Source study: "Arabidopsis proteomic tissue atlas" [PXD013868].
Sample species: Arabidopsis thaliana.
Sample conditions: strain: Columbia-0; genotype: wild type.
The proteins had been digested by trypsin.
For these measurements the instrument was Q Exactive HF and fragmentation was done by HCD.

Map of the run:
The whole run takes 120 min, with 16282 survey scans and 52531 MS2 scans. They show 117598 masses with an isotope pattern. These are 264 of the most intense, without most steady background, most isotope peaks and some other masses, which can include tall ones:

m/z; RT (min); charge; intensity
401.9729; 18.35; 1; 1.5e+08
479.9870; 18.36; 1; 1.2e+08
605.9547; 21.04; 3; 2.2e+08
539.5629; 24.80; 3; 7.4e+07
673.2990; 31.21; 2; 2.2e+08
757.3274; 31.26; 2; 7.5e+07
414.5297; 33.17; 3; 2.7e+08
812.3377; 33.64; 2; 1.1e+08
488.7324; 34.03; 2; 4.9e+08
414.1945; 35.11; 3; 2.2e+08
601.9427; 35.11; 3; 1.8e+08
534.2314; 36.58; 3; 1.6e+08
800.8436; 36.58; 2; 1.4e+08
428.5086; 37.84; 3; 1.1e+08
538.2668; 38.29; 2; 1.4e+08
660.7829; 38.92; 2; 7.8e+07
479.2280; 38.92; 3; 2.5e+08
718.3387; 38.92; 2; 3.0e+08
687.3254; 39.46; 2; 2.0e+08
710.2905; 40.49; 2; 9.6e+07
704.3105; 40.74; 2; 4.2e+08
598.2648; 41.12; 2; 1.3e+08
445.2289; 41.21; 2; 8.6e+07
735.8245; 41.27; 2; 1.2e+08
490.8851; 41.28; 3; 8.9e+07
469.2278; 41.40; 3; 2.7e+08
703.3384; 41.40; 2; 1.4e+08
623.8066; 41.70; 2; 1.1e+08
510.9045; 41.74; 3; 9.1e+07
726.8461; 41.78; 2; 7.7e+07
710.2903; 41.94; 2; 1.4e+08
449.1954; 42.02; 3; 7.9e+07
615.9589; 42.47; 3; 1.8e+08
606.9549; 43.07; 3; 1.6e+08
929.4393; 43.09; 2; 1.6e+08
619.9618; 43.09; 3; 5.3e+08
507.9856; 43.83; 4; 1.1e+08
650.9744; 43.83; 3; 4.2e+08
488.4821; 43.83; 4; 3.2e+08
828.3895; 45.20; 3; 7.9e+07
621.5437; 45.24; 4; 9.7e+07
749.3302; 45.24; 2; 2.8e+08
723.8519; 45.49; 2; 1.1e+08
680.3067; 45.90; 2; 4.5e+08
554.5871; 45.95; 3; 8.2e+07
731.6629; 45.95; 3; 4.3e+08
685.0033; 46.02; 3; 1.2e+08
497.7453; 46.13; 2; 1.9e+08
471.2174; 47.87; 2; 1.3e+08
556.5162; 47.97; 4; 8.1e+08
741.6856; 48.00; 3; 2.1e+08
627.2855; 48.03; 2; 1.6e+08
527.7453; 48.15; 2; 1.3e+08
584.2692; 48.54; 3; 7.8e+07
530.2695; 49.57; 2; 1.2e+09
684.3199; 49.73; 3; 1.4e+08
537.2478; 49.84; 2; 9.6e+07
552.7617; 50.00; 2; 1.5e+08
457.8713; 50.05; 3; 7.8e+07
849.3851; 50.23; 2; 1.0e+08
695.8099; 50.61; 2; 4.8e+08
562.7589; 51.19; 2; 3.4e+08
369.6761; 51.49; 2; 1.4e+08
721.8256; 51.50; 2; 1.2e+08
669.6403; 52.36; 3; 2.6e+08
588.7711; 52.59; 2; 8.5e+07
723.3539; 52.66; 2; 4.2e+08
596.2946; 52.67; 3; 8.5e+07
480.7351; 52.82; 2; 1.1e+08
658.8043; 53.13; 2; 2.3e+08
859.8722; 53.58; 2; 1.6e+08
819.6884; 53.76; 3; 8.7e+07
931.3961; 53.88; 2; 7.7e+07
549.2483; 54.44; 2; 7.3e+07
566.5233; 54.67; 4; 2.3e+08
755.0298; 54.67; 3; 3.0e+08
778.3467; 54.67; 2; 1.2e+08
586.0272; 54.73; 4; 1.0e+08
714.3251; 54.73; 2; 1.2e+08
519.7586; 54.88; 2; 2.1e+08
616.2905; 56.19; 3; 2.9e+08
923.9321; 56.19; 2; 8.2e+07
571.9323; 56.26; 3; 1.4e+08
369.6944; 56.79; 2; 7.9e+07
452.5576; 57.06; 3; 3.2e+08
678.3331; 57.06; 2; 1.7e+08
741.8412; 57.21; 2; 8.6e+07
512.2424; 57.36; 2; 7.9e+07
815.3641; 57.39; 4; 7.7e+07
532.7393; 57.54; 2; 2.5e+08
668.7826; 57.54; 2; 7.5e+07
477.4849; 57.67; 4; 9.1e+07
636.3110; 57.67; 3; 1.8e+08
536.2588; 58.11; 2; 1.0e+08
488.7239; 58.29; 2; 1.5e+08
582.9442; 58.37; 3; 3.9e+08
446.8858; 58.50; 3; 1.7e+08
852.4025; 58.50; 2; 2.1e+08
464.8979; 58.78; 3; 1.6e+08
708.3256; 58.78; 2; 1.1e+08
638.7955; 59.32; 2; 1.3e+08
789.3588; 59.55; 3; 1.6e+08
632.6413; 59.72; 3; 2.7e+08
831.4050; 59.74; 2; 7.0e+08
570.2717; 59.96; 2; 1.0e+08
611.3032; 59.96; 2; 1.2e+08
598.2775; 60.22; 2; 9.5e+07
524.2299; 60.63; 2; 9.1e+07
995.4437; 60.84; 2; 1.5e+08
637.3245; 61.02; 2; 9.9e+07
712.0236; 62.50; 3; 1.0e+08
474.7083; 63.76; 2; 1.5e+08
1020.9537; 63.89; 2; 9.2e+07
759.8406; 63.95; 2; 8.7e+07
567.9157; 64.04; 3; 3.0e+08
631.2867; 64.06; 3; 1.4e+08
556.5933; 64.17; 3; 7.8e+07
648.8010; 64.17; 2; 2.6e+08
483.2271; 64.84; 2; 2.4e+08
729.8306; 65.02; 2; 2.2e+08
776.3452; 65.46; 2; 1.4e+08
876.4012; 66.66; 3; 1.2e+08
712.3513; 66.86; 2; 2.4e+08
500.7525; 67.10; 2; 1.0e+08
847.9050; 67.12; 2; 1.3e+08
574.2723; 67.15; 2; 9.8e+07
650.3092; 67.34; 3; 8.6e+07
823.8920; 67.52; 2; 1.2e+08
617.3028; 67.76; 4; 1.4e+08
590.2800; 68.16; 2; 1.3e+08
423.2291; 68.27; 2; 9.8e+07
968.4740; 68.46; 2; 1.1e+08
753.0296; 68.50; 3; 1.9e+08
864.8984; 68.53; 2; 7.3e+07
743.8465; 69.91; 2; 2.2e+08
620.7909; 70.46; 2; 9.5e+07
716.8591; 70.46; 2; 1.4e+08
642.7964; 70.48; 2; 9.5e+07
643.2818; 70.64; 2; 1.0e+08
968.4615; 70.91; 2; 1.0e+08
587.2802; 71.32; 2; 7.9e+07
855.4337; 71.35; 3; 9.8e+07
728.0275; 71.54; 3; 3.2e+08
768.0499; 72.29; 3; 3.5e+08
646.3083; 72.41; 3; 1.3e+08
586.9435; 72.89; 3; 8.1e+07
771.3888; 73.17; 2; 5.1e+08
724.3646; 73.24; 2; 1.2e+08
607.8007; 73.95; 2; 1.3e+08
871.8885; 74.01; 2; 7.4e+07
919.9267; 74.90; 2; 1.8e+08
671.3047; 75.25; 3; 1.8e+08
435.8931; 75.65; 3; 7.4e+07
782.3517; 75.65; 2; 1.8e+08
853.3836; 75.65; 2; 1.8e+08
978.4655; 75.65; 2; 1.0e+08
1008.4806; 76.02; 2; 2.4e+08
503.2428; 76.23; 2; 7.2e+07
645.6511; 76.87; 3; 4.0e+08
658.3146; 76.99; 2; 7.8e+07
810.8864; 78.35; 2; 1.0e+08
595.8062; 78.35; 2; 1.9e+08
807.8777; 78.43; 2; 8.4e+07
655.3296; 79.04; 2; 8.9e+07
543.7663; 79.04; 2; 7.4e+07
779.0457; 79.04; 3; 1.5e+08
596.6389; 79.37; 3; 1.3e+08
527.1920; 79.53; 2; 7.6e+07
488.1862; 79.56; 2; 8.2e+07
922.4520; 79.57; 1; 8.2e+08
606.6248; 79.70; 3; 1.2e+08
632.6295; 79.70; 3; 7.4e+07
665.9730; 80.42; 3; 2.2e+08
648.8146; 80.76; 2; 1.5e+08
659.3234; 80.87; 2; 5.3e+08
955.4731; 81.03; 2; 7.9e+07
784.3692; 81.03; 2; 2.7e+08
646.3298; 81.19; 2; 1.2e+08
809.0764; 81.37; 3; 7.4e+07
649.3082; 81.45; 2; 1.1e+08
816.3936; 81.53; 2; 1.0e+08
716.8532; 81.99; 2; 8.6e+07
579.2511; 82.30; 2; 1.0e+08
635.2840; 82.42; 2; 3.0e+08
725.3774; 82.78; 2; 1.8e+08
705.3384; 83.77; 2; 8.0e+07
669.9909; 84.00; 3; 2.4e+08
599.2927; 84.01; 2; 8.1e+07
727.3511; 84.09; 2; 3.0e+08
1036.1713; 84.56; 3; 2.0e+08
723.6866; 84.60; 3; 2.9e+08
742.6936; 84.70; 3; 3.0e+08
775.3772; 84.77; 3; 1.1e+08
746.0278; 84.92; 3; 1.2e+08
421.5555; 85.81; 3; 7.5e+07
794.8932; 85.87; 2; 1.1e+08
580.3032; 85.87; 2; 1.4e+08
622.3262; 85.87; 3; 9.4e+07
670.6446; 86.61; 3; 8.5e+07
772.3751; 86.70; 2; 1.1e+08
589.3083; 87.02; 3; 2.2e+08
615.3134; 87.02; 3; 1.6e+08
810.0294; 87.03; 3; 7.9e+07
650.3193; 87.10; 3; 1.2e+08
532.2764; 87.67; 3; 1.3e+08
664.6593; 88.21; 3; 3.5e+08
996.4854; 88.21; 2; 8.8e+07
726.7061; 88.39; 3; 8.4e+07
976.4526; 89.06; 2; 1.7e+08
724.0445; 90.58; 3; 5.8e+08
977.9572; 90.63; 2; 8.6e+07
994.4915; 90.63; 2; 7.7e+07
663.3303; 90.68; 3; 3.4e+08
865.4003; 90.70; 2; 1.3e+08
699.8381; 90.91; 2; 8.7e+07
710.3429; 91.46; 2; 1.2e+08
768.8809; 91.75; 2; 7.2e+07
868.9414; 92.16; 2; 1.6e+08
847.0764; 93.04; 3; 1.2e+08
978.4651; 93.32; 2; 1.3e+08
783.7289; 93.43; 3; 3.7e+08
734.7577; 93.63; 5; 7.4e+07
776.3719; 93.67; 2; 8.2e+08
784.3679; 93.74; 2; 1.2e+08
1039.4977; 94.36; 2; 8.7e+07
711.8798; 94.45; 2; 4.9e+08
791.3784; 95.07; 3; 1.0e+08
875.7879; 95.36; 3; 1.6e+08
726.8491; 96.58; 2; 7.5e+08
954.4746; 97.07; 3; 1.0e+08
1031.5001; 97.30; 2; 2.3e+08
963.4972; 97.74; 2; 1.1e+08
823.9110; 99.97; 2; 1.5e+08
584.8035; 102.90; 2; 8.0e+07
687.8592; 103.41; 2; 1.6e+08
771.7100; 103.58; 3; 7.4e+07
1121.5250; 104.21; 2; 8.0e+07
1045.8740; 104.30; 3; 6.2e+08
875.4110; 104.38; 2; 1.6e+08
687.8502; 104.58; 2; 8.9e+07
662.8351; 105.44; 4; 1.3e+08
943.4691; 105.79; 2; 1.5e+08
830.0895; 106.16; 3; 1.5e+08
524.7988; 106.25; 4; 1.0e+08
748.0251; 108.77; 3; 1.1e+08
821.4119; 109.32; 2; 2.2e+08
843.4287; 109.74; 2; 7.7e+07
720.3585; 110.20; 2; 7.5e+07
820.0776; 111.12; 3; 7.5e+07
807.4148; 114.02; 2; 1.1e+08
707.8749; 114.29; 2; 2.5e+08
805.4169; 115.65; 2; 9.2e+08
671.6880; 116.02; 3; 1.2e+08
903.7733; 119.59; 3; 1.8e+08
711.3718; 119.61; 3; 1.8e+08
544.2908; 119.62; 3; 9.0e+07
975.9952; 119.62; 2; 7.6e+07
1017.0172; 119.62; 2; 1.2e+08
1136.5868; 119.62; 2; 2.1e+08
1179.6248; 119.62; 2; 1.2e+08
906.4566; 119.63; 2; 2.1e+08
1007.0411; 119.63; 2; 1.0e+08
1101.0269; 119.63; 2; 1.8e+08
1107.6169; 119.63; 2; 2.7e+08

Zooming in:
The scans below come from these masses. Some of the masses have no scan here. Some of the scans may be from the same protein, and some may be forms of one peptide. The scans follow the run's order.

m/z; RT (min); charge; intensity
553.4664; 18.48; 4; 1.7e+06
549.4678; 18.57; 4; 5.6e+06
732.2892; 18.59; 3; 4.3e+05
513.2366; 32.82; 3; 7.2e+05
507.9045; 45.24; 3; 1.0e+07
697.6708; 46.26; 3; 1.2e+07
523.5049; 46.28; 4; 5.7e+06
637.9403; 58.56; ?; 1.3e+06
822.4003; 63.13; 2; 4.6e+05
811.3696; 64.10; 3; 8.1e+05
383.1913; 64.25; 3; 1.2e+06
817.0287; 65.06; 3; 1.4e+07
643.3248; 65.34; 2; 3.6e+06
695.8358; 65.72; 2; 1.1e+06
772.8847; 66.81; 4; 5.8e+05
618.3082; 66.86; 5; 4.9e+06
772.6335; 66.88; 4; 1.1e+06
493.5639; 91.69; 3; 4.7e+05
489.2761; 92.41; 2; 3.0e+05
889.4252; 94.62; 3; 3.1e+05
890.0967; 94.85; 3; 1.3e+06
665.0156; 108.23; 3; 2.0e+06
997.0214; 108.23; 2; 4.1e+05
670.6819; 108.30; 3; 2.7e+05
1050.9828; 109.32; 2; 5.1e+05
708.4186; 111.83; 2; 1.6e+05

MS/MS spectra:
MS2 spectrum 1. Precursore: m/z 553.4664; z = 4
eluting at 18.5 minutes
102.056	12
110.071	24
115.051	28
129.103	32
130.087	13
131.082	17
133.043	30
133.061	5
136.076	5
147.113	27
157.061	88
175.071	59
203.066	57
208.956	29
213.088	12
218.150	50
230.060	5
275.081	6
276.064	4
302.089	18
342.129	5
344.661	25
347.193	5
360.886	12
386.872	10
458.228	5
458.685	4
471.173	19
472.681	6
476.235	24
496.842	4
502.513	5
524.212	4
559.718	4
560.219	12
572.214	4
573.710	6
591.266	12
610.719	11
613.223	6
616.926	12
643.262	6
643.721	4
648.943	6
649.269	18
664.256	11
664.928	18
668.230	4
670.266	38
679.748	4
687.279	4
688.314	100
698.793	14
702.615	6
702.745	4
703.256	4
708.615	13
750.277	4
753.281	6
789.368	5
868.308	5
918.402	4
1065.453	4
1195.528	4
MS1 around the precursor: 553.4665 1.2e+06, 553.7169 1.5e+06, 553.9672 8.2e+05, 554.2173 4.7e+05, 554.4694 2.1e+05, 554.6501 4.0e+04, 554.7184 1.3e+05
Peptide: SDC(+57.02)NNSHHGHM(+15.99)ETPDEEAK (near certain, 99%)
Source protein: tRNA (guanosine(18)-2'-O)-methyltransferase TARBP1 (TRM3, F4JP86)
Labelled peaks:
688.314	y6+
175.071	a2+
203.066	b2+
218.150	y2+
670.266	y17+++
129.103	y1-H2O+
133.043	imm. C(cam)
147.113	y1+
344.661	y6++
476.235	y4+
110.071	imm. H
471.173	int PDEE
698.793	y12++
708.615	y18+++
130.087	y1-NH3+
102.056	imm. E
616.926	y16+++
213.088	int PD
591.266	y5+
275.081	int C(+57.02)N
573.710	b10++
347.193	y3+
789.368	y7+
868.308	b15++
342.129	int PDE
458.228	y4-H2O+
918.402	y8+
702.745	b12-H2O++
1065.453	y9+
276.064	int DC(+57.02)
524.212	y9-H2O++
1195.528	y11-CH4SO+

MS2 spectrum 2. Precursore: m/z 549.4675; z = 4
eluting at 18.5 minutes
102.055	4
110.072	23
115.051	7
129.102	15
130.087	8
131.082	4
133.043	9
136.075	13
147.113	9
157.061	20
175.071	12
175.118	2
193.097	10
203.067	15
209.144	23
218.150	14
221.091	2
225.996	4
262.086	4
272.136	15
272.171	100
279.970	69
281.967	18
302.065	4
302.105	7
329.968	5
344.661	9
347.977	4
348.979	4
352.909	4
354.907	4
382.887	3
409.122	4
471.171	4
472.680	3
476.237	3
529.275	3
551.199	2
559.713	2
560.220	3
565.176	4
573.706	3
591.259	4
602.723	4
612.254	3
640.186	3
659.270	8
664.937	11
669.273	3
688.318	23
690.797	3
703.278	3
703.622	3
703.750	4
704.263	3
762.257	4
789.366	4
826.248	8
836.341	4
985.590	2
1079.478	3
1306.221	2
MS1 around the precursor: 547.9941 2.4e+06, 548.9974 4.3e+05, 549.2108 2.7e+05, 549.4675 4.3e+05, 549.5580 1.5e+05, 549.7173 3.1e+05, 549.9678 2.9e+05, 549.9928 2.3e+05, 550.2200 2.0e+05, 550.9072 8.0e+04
Relative to scan 1, this peptide measures about 16.00 Da lighter. The peaks in common include scan 1's b10++, y1+, y2+, y4+, y5+, y6+, y6++ and y7+. Moved by the same mass, divided by the ion's charge: scan 1's y12++ to 690.797, y17+++ to 664.937, y18+++ to 703.278.
Peptide: SDC(+57.02)NNSHHGHMETPDEEAK (near certain, 99%)
Source protein: tRNA (guanosine(18)-2'-O)-methyltransferase TARBP1 (TRM3, F4JP86)
Labelled peaks:
110.072	imm. H
688.318	y6+
203.067	b2+
129.102	y1-H2O+
218.150	y2+
175.071	a2+
664.937	y17+++
133.043	imm. C(cam)
147.113	y1+
344.661	y6++
130.087	y1-NH3+
591.259	y5+
789.366	y7+
102.055	imm. E
471.171	int PDEE
703.750	b12++
476.237	y4+
573.706	b10++
690.797	y12++
703.278	y18+++

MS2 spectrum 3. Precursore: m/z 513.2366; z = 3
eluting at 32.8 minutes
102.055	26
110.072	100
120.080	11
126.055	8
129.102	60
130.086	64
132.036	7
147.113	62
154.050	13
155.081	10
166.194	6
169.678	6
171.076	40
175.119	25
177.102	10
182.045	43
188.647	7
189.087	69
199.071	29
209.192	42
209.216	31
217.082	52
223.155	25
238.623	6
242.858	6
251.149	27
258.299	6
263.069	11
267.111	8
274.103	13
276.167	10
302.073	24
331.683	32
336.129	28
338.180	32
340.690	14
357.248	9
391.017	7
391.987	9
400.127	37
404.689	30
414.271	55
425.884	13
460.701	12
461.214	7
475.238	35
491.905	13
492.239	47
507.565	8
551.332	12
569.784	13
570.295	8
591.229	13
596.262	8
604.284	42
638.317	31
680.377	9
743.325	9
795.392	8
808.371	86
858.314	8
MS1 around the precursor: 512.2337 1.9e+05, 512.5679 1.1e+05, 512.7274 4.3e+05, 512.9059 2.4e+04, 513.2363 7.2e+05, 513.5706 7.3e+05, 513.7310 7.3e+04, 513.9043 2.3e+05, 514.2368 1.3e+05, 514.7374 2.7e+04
Peptide: DM(+15.99)HITEDEHGPLK (near certain, 99%)
Source protein: tRNA (guanosine(18)-2'-O)-methyltransferase TARBP1 (TRM3, F4JP86)
Labelled peaks:
110.072	imm. H
130.086	y1-NH3+
147.113	y1+
129.102	y1-H2O+
414.271	y4+
400.127	b3+
331.683	y6-H2O++
638.317	y11++
199.071	b2-CH4SO+
336.129	b3-CH4SO+
102.055	imm. E
340.690	y6++
569.784	y10++
591.229	b10++
425.884	y11+++
491.905	p-CH4SO+++
551.332	y5+
263.069	b2+
276.167	y5++
680.377	y6+
357.248	y3+
858.314	b7+
795.392	y7+
507.565	p-NH3+++

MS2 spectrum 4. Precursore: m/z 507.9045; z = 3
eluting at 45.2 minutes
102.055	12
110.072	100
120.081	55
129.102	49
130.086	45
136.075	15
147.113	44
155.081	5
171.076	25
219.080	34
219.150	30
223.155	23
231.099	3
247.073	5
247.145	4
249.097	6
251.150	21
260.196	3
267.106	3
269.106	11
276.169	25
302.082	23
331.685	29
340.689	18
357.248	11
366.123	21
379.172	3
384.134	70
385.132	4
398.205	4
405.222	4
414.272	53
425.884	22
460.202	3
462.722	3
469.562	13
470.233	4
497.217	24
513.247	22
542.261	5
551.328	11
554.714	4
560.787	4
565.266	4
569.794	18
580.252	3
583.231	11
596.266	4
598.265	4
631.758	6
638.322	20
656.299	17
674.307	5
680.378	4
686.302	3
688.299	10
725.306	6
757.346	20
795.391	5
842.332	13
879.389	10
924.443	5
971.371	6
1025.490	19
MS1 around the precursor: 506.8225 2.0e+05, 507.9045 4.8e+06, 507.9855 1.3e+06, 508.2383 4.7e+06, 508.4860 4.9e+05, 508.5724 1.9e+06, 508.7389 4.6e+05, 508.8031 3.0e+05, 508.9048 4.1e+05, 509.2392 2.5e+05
Relative to scan 3, this peptide measures about 16.00 Da lighter. The peaks in common include scan 3's y5+, y5++, y6+, y6++, y7+, y10++, y11++ and y11+++. Shifted by that mass, divided by the ion's charge: scan 3's b2+ to 247.073, b3+ to 384.134, b7+ to 842.332, b10++ to 583.231.
Peptide: DMHITEDEHGPLK (near certain, 99%)
Source protein: tRNA (guanosine(18)-2'-O)-methyltransferase TARBP1 (TRM3, F4JP86)
Labelled peaks:
110.072	imm. H
384.134	b3+
414.272	y4+
129.102	y1-H2O+
130.086	y1-NH3+
147.113	y1+
219.080	a2+
331.685	y6-H2O++
276.169	y5++
497.217	b4+
223.155	int HI-CO
425.884	y11+++
513.247	y9++
251.150	int HI
366.123	b3-H2O+
638.322	y11++
1025.490	y9+
569.794	y10++
340.689	y6++
469.562	y12+++
842.332	b7+
102.055	imm. E
551.328	y5+
583.231	b10++
357.248	y3+
269.106	int MH
688.299	b12++
971.371	b8+
249.097	int EH-H2O
631.758	b11++
155.081	int GP
795.391	y7+
247.073	b2+
924.443	y8+
598.265	b5+
560.787	y10-H2O++
680.378	y6+
398.205	y7++
554.714	b9++
405.222	int HGPL
462.722	y8++
231.099	int TE
580.252	b5-H2O+
260.196	y2+
267.106	int EH

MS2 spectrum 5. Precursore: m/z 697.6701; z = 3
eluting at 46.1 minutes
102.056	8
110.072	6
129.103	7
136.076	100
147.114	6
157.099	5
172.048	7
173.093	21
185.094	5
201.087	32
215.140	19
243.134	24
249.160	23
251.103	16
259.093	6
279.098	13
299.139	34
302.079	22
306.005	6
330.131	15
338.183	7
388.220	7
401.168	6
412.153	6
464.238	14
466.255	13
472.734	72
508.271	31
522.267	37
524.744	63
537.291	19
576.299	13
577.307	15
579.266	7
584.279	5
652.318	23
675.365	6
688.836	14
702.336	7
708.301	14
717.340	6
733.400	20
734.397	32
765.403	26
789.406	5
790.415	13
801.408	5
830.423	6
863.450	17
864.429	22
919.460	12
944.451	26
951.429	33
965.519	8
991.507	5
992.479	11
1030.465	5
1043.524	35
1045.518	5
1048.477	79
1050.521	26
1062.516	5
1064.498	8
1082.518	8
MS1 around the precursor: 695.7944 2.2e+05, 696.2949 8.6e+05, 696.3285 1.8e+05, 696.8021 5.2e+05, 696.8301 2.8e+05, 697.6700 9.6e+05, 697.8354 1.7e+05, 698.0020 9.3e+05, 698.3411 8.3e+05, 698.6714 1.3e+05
Peptide: LEEAHHLNVPSGVEDSTEK (near certain, 99%)
Source protein: MICOS complex subunit MIC60, mitochondrial (MIC60, Q9ASV5)
Labelled peaks:
1048.477	y10+
472.734	b8++
524.744	y10++
522.267	b9++
1043.524	b9+
951.429	y9+
944.451	b8+
243.134	b2+
215.140	a2+
330.131	int EEA
708.301	y6+
464.238	y4+
102.056	imm. E
129.103	y1-H2O+
579.266	y5+
717.340	b6+
830.423	b7+
147.114	y1+
110.072	imm. H
401.168	int GVED
1030.465	y10-H2O+

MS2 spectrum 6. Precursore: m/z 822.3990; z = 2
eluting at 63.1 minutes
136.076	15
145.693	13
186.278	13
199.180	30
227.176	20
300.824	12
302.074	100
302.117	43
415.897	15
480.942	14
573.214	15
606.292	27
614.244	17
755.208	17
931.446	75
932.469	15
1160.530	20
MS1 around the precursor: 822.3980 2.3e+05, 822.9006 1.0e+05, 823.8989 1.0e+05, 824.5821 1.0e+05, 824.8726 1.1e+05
Peptide: unassigned

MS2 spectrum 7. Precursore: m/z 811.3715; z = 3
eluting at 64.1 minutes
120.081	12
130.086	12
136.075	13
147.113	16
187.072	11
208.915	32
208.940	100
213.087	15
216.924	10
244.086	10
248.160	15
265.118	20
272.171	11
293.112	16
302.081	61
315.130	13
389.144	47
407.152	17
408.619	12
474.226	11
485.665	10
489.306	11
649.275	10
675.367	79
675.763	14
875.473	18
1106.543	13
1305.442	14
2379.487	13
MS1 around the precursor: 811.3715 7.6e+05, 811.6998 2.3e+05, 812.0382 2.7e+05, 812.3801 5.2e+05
Peptide: EYNLEGSDTESTGSSSIGEQITK (very likely, 90%)
Source protein: MICOS complex subunit MIC60, mitochondrial (MIC60, Q9ASV5)
Labelled peaks:
675.367	y6+
389.144	b3-H2O+
265.118	a2+
875.473	y8+
407.152	b3+
147.113	y1+
293.112	b2+
248.160	y2+
136.075	imm. Y
315.130	int GEQ
130.086	y1-NH3+
489.306	y4+
187.072	int EG
649.275	b5+

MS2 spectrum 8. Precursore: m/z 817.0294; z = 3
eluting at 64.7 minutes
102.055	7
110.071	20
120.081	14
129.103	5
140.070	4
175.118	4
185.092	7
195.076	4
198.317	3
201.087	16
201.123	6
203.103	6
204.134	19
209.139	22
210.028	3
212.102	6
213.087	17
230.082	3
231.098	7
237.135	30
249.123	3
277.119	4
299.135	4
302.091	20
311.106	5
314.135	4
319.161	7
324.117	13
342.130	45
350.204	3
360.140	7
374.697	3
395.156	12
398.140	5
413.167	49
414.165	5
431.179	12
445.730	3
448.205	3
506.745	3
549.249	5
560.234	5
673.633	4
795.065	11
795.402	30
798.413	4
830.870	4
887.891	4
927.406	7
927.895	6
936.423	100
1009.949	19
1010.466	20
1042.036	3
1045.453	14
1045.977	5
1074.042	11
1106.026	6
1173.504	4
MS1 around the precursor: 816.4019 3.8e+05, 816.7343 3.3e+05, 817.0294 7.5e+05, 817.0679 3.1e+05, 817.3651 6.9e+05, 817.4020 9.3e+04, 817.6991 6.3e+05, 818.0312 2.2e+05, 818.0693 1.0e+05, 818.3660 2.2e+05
Peptide: ETEAFPNSTEGLKDSYMTEDGK (near certain, 99%)
Source protein: MICOS complex subunit MIC60, mitochondrial (MIC60, Q9ASV5)
Labelled peaks:
936.423	y17++
413.167	b4-H2O+
342.130	b3-H2O+
1009.949	y18++
204.134	y2+
213.087	b2-H2O+
201.087	int EA
1045.453	y19++
120.081	imm. F
431.179	b4+
360.140	b3+
319.161	y3+
231.098	b2+
102.055	a1+
927.406	y17-H2O++
203.103	a2+
212.102	int PN
927.895	y17-NH3++
129.103	y1-H2O+
549.249	y5+
560.234	b5-H2O+
1173.504	y10+
887.891	y16++
830.870	y15++
299.135	int PNS
448.205	y4+

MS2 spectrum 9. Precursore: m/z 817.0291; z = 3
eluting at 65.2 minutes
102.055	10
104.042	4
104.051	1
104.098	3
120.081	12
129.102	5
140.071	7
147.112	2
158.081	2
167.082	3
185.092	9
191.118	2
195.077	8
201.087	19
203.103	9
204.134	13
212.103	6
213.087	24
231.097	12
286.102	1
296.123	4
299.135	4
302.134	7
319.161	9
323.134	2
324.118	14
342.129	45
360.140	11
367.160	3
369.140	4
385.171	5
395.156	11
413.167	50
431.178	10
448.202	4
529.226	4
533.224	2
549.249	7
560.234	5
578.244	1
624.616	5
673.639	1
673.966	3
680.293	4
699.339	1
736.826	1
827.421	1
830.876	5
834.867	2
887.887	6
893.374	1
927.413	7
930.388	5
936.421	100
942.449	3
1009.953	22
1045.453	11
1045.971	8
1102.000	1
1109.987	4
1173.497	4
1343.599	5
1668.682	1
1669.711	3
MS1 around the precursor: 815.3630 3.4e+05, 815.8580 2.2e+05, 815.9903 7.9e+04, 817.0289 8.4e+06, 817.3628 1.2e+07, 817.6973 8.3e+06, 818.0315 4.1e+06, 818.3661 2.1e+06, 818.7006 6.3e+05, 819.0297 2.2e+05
Same precursor as scan 8. Recurring here: that scan's y4+, y5+, y10+, y15++, y16++, y17++, y18++ and y19++.
Peptide: ETEAFPNSTEGLKDSYMTEDGK (near certain, 99%)
Source protein: MICOS complex subunit MIC60, mitochondrial (MIC60, Q9ASV5)
Labelled peaks:
936.421	y17++
413.167	b4-H2O+
342.129	b3-H2O+
213.087	b2-H2O+
1009.953	y18++
201.087	int EA
204.134	y2+
231.097	b2+
120.081	imm. F
360.140	b3+
1045.453	y19++
431.178	b4+
102.055	a1+
319.161	y3+
203.103	a2+
549.249	y5+
302.134	y3-NH3+
927.413	y17-H2O++
887.887	y16++
212.103	int PN
830.876	y15++
560.234	b5-H2O+
129.102	y1-H2O+
930.388	y8+
1343.599	y12+
1109.987	y20++
299.135	int PNS
680.293	y6+
1173.497	y10+
448.202	y4+
529.226	int PNSTE
147.112	y1+
736.826	y13++
104.051	imm. M
578.244	b5+

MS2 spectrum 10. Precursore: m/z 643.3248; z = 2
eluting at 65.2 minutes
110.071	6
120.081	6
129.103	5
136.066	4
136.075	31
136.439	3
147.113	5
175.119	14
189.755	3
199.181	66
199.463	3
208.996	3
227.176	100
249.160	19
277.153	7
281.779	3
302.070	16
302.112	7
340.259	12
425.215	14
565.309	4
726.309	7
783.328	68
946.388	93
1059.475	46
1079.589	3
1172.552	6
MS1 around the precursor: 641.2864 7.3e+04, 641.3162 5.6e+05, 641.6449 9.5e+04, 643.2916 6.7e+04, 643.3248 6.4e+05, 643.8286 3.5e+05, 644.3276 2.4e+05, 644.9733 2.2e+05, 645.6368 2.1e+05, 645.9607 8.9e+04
Peptide: ILIYGGEDSYR (near certain, 99%)
Source protein: F-box/kelch-repeat protein At1g51550 (At1g51550, Q9C8K7)
Labelled peaks:
227.176	b2+
946.388	y8+
783.328	y7+
199.181	a2+
1059.475	y9+
136.075	imm. Y
249.160	int IY-CO
175.119	y1+
425.215	y3+
340.259	b3+
726.309	y6+
277.153	int IY
1172.552	y10+

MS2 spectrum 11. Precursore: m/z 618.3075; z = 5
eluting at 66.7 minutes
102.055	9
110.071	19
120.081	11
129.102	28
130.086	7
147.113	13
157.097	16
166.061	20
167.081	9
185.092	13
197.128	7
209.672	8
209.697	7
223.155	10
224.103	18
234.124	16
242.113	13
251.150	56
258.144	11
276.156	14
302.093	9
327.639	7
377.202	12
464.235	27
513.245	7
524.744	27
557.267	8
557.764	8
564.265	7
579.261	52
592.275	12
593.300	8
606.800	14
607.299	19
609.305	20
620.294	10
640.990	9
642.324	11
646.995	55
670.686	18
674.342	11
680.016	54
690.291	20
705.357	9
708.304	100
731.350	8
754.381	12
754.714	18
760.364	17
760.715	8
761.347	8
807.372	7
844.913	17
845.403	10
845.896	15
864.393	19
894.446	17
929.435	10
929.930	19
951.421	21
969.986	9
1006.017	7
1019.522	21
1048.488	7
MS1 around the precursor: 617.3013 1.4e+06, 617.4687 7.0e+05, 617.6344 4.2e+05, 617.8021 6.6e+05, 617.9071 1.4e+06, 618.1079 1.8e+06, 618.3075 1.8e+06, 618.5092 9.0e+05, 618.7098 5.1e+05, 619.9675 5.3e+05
Peptide: IHSDALTEKLEEAHHLNVPSGVEDSTEK selected as M+2 (very likely, 90%)
Source protein: MICOS complex subunit MIC60, mitochondrial (MIC60, Q9ASV5)
Labelled peaks:
708.304	y6+
251.150	b2+
646.995	b17+++
680.016	b18+++
579.261	y5+
129.102	y1-H2O+
524.744	y10++
464.235	y4+
1019.522	b18++
951.421	y9+
690.291	y6-H2O+
110.071	imm. H
864.393	y8+
224.103	int PSG-H2O
157.097	int GV
276.156	y2+
185.092	int PS
147.113	y1+
242.113	int PSG
377.202	y3+
258.144	y2-H2O+
223.155	a2+
969.986	b17++
102.055	imm. E
167.081	int PS-H2O
197.128	int VP
130.086	y1-NH3+
807.372	y7+
1048.488	y10+

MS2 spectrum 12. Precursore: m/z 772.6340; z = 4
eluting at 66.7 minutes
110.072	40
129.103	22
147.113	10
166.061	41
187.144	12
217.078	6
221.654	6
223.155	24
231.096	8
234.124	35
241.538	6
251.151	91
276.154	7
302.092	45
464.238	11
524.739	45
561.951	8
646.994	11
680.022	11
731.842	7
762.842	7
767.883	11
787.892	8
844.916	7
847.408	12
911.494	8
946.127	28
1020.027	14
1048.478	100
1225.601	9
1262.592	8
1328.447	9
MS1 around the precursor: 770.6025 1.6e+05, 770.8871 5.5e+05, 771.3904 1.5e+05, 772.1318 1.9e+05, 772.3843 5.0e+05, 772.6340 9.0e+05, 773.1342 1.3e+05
Peptide: IHSDALTEKLEEAHHLNVPSGVEDSTEK selected as M+2 (likely, 70%) / IHSDALTEKLEEAHHLN(+0.98)VPSGVEDSTEK selected as M+1 (long shot, 15%)
Either deamidation, or the instrument picked a heavier isotope.
Source protein: MICOS complex subunit MIC60, mitochondrial (MIC60, Q9ASV5)
Labelled peaks (first sequence):
1048.478	y10+
251.151	b2+
524.739	y10++
110.072	imm. H
223.155	a2+
129.103	y1-H2O+
847.408	b15-H2O++
767.883	p-NH3++++
464.238	y4+
680.022	b18+++
646.994	b17+++
147.113	y1+
787.892	b14++
231.096	int TE
276.154	y2+

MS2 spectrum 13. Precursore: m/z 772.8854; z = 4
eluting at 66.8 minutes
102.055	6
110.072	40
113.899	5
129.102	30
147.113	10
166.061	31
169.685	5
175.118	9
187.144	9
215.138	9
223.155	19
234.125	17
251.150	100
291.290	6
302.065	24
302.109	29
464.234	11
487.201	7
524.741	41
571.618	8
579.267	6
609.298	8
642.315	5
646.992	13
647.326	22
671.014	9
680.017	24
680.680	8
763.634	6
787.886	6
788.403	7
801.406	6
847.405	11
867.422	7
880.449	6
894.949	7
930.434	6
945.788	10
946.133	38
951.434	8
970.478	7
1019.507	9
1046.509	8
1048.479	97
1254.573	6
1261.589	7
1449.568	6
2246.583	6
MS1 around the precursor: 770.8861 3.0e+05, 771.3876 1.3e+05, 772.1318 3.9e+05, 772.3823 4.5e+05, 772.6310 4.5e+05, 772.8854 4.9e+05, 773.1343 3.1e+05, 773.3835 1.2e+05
Peptide: IHSDALTEKLEEAHHLNVPSGVEDSTEK selected as M+3 (very likely, 85%) / anything else (long shot, 15%)
Source protein: MICOS complex subunit MIC60, mitochondrial (MIC60, Q9ASV5)
Labelled peaks:
251.150	b2+
1048.479	y10+
524.741	y10++
110.072	imm. H
129.102	y1-H2O+
680.017	b18+++
647.326	b17+++ iso1
223.155	a2+
646.992	b17+++
464.234	y4+
945.788	y26+++
147.113	y1+
187.144	int LT-CO
215.138	int LT
1019.507	b18++
951.434	y9+
867.422	b8+
1261.589	y12+
102.055	imm. E
787.886	b14++
579.267	y5+

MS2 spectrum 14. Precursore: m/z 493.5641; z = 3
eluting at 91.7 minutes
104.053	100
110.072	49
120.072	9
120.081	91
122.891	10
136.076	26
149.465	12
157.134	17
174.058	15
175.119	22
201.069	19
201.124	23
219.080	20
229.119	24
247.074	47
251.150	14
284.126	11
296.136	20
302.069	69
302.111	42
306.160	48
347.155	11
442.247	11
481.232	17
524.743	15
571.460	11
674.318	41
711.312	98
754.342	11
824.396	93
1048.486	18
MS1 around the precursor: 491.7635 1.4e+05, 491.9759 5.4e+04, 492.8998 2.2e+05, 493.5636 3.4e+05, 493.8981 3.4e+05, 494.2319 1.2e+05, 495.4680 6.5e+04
Peptide: MDLASHIFEEMR (near certain, 99%)
Source protein: Pentatricopeptide repeat-containing protein At1g77170, mitochondrial (PCMP-E21, Q3ECB8)
Labelled peaks:
104.053	imm. M
711.312	y5+
824.396	y6+
120.081	imm. F
110.072	imm. H
306.160	y2+
247.074	b2+
674.318	y11++
229.119	int DL
201.124	int DL-CO
175.119	y1+
219.080	a2+
296.136	int ASH
1048.486	y8+
481.232	y7++
524.743	y8++
251.150	int HI
347.155	y5-H2O++

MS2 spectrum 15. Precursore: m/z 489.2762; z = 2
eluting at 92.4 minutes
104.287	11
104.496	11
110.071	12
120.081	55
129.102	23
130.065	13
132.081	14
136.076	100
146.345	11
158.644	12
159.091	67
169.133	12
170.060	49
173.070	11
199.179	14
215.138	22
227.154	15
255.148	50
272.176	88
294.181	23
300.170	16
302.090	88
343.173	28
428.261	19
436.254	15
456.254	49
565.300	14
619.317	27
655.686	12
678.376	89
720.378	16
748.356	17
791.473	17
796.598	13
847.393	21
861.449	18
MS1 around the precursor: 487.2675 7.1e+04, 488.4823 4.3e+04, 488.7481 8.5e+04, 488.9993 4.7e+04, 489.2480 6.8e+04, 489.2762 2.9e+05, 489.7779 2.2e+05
Peptide: WILEAAFK (near certain, 99%)
Source protein: Small ribosomal subunit protein uS7m (RPS7, P92557)
Labelled peaks:
678.376	y6+
272.176	a2+
159.091	imm. W
120.081	imm. F
294.181	y2+
129.102	y1-H2O+
791.473	y7+
300.170	b2+
436.254	y4+
565.300	y5+

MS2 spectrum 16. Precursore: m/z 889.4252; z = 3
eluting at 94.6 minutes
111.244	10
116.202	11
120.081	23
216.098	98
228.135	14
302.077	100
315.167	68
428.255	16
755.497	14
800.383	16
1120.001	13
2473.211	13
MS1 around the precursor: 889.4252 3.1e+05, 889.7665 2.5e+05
Peptide: SQVIIQFAVNQFEEENEDKENR (toss-up, 60%) / anything else (toss-up, 40%)
Source protein: UPF0496 protein At2g18630 (At2g18630, Q56XQ0), if the peptide is right
Labelled peaks:
216.098	b2+
315.167	b3+
120.081	imm. F
428.255	b4+
228.135	int QV
1120.001	y18++

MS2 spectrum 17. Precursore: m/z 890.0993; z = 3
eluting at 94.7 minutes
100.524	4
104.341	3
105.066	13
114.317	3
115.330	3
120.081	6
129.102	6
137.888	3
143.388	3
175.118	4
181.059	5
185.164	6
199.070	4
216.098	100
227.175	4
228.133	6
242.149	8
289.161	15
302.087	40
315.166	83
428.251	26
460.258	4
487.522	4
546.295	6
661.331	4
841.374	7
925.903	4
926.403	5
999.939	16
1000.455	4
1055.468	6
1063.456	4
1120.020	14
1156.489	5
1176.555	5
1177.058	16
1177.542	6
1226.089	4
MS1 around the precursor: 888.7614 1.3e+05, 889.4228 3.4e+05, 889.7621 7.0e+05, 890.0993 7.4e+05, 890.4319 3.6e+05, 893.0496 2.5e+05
Peptide: SQVIIQFAVNQFEEENEDKENR selected as M+2 (very likely, 90%)
Source protein: UPF0496 protein At2g18630 (At2g18630, Q56XQ0)
Labelled peaks:
216.098	b2+
315.166	b3+
428.251	b4+
1177.058	y19++ iso1
289.161	y2+
1120.020	y18++
242.149	int IQ
228.133	int QV
120.081	imm. F
546.295	y4+
926.403	y15++ iso1
1176.555	y19++
199.070	b2-NH3+
1226.089	y20++
925.903	y15++
661.331	y5+
227.175	int II
1063.456	y17++
175.118	y1+
460.258	int IQFA

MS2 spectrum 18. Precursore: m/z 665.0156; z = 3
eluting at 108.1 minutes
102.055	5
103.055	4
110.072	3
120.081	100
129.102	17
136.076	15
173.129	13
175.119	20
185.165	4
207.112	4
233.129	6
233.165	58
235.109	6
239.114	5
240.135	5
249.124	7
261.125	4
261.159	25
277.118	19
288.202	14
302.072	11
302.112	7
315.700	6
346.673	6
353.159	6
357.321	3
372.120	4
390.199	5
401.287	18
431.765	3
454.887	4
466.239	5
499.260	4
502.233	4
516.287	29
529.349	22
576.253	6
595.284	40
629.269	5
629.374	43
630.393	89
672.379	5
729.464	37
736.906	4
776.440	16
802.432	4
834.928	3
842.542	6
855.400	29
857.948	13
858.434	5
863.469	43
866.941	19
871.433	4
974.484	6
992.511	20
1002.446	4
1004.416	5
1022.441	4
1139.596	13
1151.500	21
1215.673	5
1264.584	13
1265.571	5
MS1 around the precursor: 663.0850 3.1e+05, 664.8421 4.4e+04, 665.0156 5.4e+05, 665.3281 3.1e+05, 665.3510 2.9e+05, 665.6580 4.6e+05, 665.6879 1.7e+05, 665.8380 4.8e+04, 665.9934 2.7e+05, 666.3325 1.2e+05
Peptide: LFEMEKEDELVTQLLR (near certain, 99%)
Source protein: tRNA (guanosine(18)-2'-O)-methyltransferase TARBP1 (TRM3, F4JP86)
Labelled peaks:
120.081	imm. F
630.393	y5+
233.165	a2+
729.464	y6+
261.159	b2+
529.349	y4+
1151.500	b9+
175.119	y1+
866.941	y14++
277.118	int FE
401.287	y3+
288.202	y2+
1264.584	b10+
857.948	y14-H2O++
249.124	int FE-CO
315.700	y5++
576.253	b9++
842.542	y7+
390.199	b3+
102.055	imm. E
672.379	y11++
858.434	y14-NH3++
1215.673	y10+
802.432	y13++
736.906	y12++
1022.441	b8+
Likely also present: THNLEPYFESFINNLR/3 at m/z 665.33, with b2+ 239.114, b3+ 353.159, b4+ 466.239, y4+ 516.287, b5+ 595.284, y5+ 629.374, y6+ 776.440, b7+ 855.400, y7+ 863.469, y8+ 992.511

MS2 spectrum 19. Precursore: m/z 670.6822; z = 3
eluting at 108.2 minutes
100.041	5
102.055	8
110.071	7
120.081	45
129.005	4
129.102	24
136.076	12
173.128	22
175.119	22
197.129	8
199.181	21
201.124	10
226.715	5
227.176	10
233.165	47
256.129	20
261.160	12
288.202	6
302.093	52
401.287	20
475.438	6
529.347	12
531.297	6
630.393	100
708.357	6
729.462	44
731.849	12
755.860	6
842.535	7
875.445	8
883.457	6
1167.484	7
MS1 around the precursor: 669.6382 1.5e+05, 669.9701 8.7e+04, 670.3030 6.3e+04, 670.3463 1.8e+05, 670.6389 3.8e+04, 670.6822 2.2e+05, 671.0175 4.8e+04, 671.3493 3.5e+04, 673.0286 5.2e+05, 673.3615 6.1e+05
Peptide: LFEM(+15.99)EKEDELVTQLLR selected as M+1 (near certain, 99%)
Source protein: tRNA (guanosine(18)-2'-O)-methyltransferase TARBP1 (TRM3, F4JP86)
Labelled peaks:
630.393	y5+
233.165	a2+
120.081	imm. F
729.462	y6+
175.119	y1+
173.128	int VT-CO
199.181	int LL-CO
401.287	y3+
529.347	y4+
261.160	b2+
731.849	b12-H2O++
227.176	int LL
201.124	int VT
102.055	imm. E
1167.484	b9+
842.535	y7+
288.202	y2+

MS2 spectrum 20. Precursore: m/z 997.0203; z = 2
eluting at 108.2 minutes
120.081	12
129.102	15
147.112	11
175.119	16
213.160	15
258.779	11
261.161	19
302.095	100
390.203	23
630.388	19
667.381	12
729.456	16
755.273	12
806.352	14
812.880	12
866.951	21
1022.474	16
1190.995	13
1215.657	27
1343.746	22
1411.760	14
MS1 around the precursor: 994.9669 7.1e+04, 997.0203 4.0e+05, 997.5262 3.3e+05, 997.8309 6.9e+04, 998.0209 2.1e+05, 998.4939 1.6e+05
Same neutral mass as scan 18, in a different charge state and at about the same time. The peaks in common include that scan's b2+, b3+, y1+, y5+, y6+, y10+ and y14++.
Peptide: LFEMEKEDELVTQLLR (very likely, 90%)
Source protein: tRNA (guanosine(18)-2'-O)-methyltransferase TARBP1 (TRM3, F4JP86)
Labelled peaks:
1215.657	y10+
390.203	b3+
1343.746	y11+
866.951	y14++
261.161	b2+
630.388	y5+
175.119	y1+
729.456	y6+
213.160	int LV
120.081	imm. F

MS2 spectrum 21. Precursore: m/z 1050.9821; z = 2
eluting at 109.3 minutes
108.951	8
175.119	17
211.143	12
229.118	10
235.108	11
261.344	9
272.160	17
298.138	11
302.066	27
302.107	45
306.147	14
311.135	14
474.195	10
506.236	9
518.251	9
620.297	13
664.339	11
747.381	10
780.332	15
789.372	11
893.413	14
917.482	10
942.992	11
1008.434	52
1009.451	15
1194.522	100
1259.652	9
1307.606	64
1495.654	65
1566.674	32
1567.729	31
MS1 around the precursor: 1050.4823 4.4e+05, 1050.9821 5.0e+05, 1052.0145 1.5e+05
Peptide: VESFAAGMLWDLC(+57.02)NTTER selected as M+1 (near certain, 99%)
Source protein: tRNA (guanosine(18)-2'-O)-methyltransferase TARBP1 (TRM3, F4JP86)
Labelled peaks:
1194.522	y9+
1495.654	y12+
1307.606	y10+
1008.434	y8+
175.119	y1+
780.332	y6+
893.413	y7+
306.147	int SFA
620.297	y5+
298.138	b3-H2O+
235.108	int SF
229.118	b2+

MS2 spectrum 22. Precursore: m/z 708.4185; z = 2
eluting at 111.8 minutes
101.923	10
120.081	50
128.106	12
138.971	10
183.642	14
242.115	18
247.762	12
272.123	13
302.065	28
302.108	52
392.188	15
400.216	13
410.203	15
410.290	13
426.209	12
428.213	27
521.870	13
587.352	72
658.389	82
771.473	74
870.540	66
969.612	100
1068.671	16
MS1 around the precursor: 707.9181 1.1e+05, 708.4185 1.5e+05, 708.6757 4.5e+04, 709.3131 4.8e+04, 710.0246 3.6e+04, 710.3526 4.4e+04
Peptide: KESLSIVAEAVLR selected as M+1 (toss-up, 40%) / anything else (toss-up, 60%)
Labelled peaks:
658.389	b6+
587.352	y5+
870.540	y8+
272.123	int AEA

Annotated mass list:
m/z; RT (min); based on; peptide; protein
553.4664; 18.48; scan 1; SDC(+57.02)NNSHHGHM(+15.99)ETPDEEAK; TRM3
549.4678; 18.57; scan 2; SDC(+57.02)NNSHHGHMETPDEEAK; TRM3
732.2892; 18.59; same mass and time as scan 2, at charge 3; SDC(+57.02)NNSHHGHMETPDEEAK; TRM3
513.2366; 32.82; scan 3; DM(+15.99)HITEDEHGPLK; TRM3
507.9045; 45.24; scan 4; DMHITEDEHGPLK; TRM3
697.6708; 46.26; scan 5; LEEAHHLNVPSGVEDSTEK; MIC60
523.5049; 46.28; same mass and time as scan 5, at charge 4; LEEAHHLNVPSGVEDSTEK; MIC60
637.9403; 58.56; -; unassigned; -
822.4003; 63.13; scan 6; unassigned; -
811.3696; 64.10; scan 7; EYNLEGSDTESTGSSSIGEQITK; MIC60
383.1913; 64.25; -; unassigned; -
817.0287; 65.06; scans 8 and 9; ETEAFPNSTEGLKDSYMTEDGK; MIC60
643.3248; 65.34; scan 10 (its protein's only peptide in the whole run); ILIYGGEDSYR; At1g51550 (rests on one peptide)
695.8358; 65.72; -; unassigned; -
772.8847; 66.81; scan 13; IHSDALTEKLEEAHHLNVPSGVEDSTEK selected as M+3; MIC60
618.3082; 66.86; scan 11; IHSDALTEKLEEAHHLNVPSGVEDSTEK selected as M+2; MIC60
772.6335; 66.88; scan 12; IHSDALTEKLEEAHHLNVPSGVEDSTEK selected as M+2 (uncertain); MIC60
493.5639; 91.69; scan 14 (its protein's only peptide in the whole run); MDLASHIFEEMR; PCMP-E21 (rests on one peptide)
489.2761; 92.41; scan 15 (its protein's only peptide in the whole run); WILEAAFK; RPS7 (rests on one peptide)
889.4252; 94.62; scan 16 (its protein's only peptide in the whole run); SQVIIQFAVNQFEEENEDKENR (uncertain); At2g18630, if the peptide is right (rests on one peptide)
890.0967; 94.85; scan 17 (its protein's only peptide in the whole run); SQVIIQFAVNQFEEENEDKENR selected as M+2; At2g18630 (rests on one peptide)
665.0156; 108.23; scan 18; LFEMEKEDELVTQLLR; TRM3
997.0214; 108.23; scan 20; LFEMEKEDELVTQLLR; TRM3
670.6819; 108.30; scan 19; LFEM(+15.99)EKEDELVTQLLR selected as M+1; TRM3
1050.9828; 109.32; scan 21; VESFAAGMLWDLC(+57.02)NTTER selected as M+1; TRM3
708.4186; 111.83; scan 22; KESLSIVAEAVLR selected as M+1 (only a guess); -

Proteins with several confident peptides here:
- Scans 1, 2, 3, 4, 18, 19, 20 and 21: 4 peptides of tRNA (guanosine(18)-2'-O)-methyltransferase TARBP1 (TRM3, F4JP86). These scans cover residues 218-235, 465-483, 1174-1186 and 1647-1662 of its 1828 residues.
- Scans 5, 7, 8, 9, 11, 12 and 13: 4 peptides of MICOS complex subunit MIC60, mitochondrial (MIC60, Q9ASV5). These scans cover residues 110-137 and 280-324 of its 650 residues.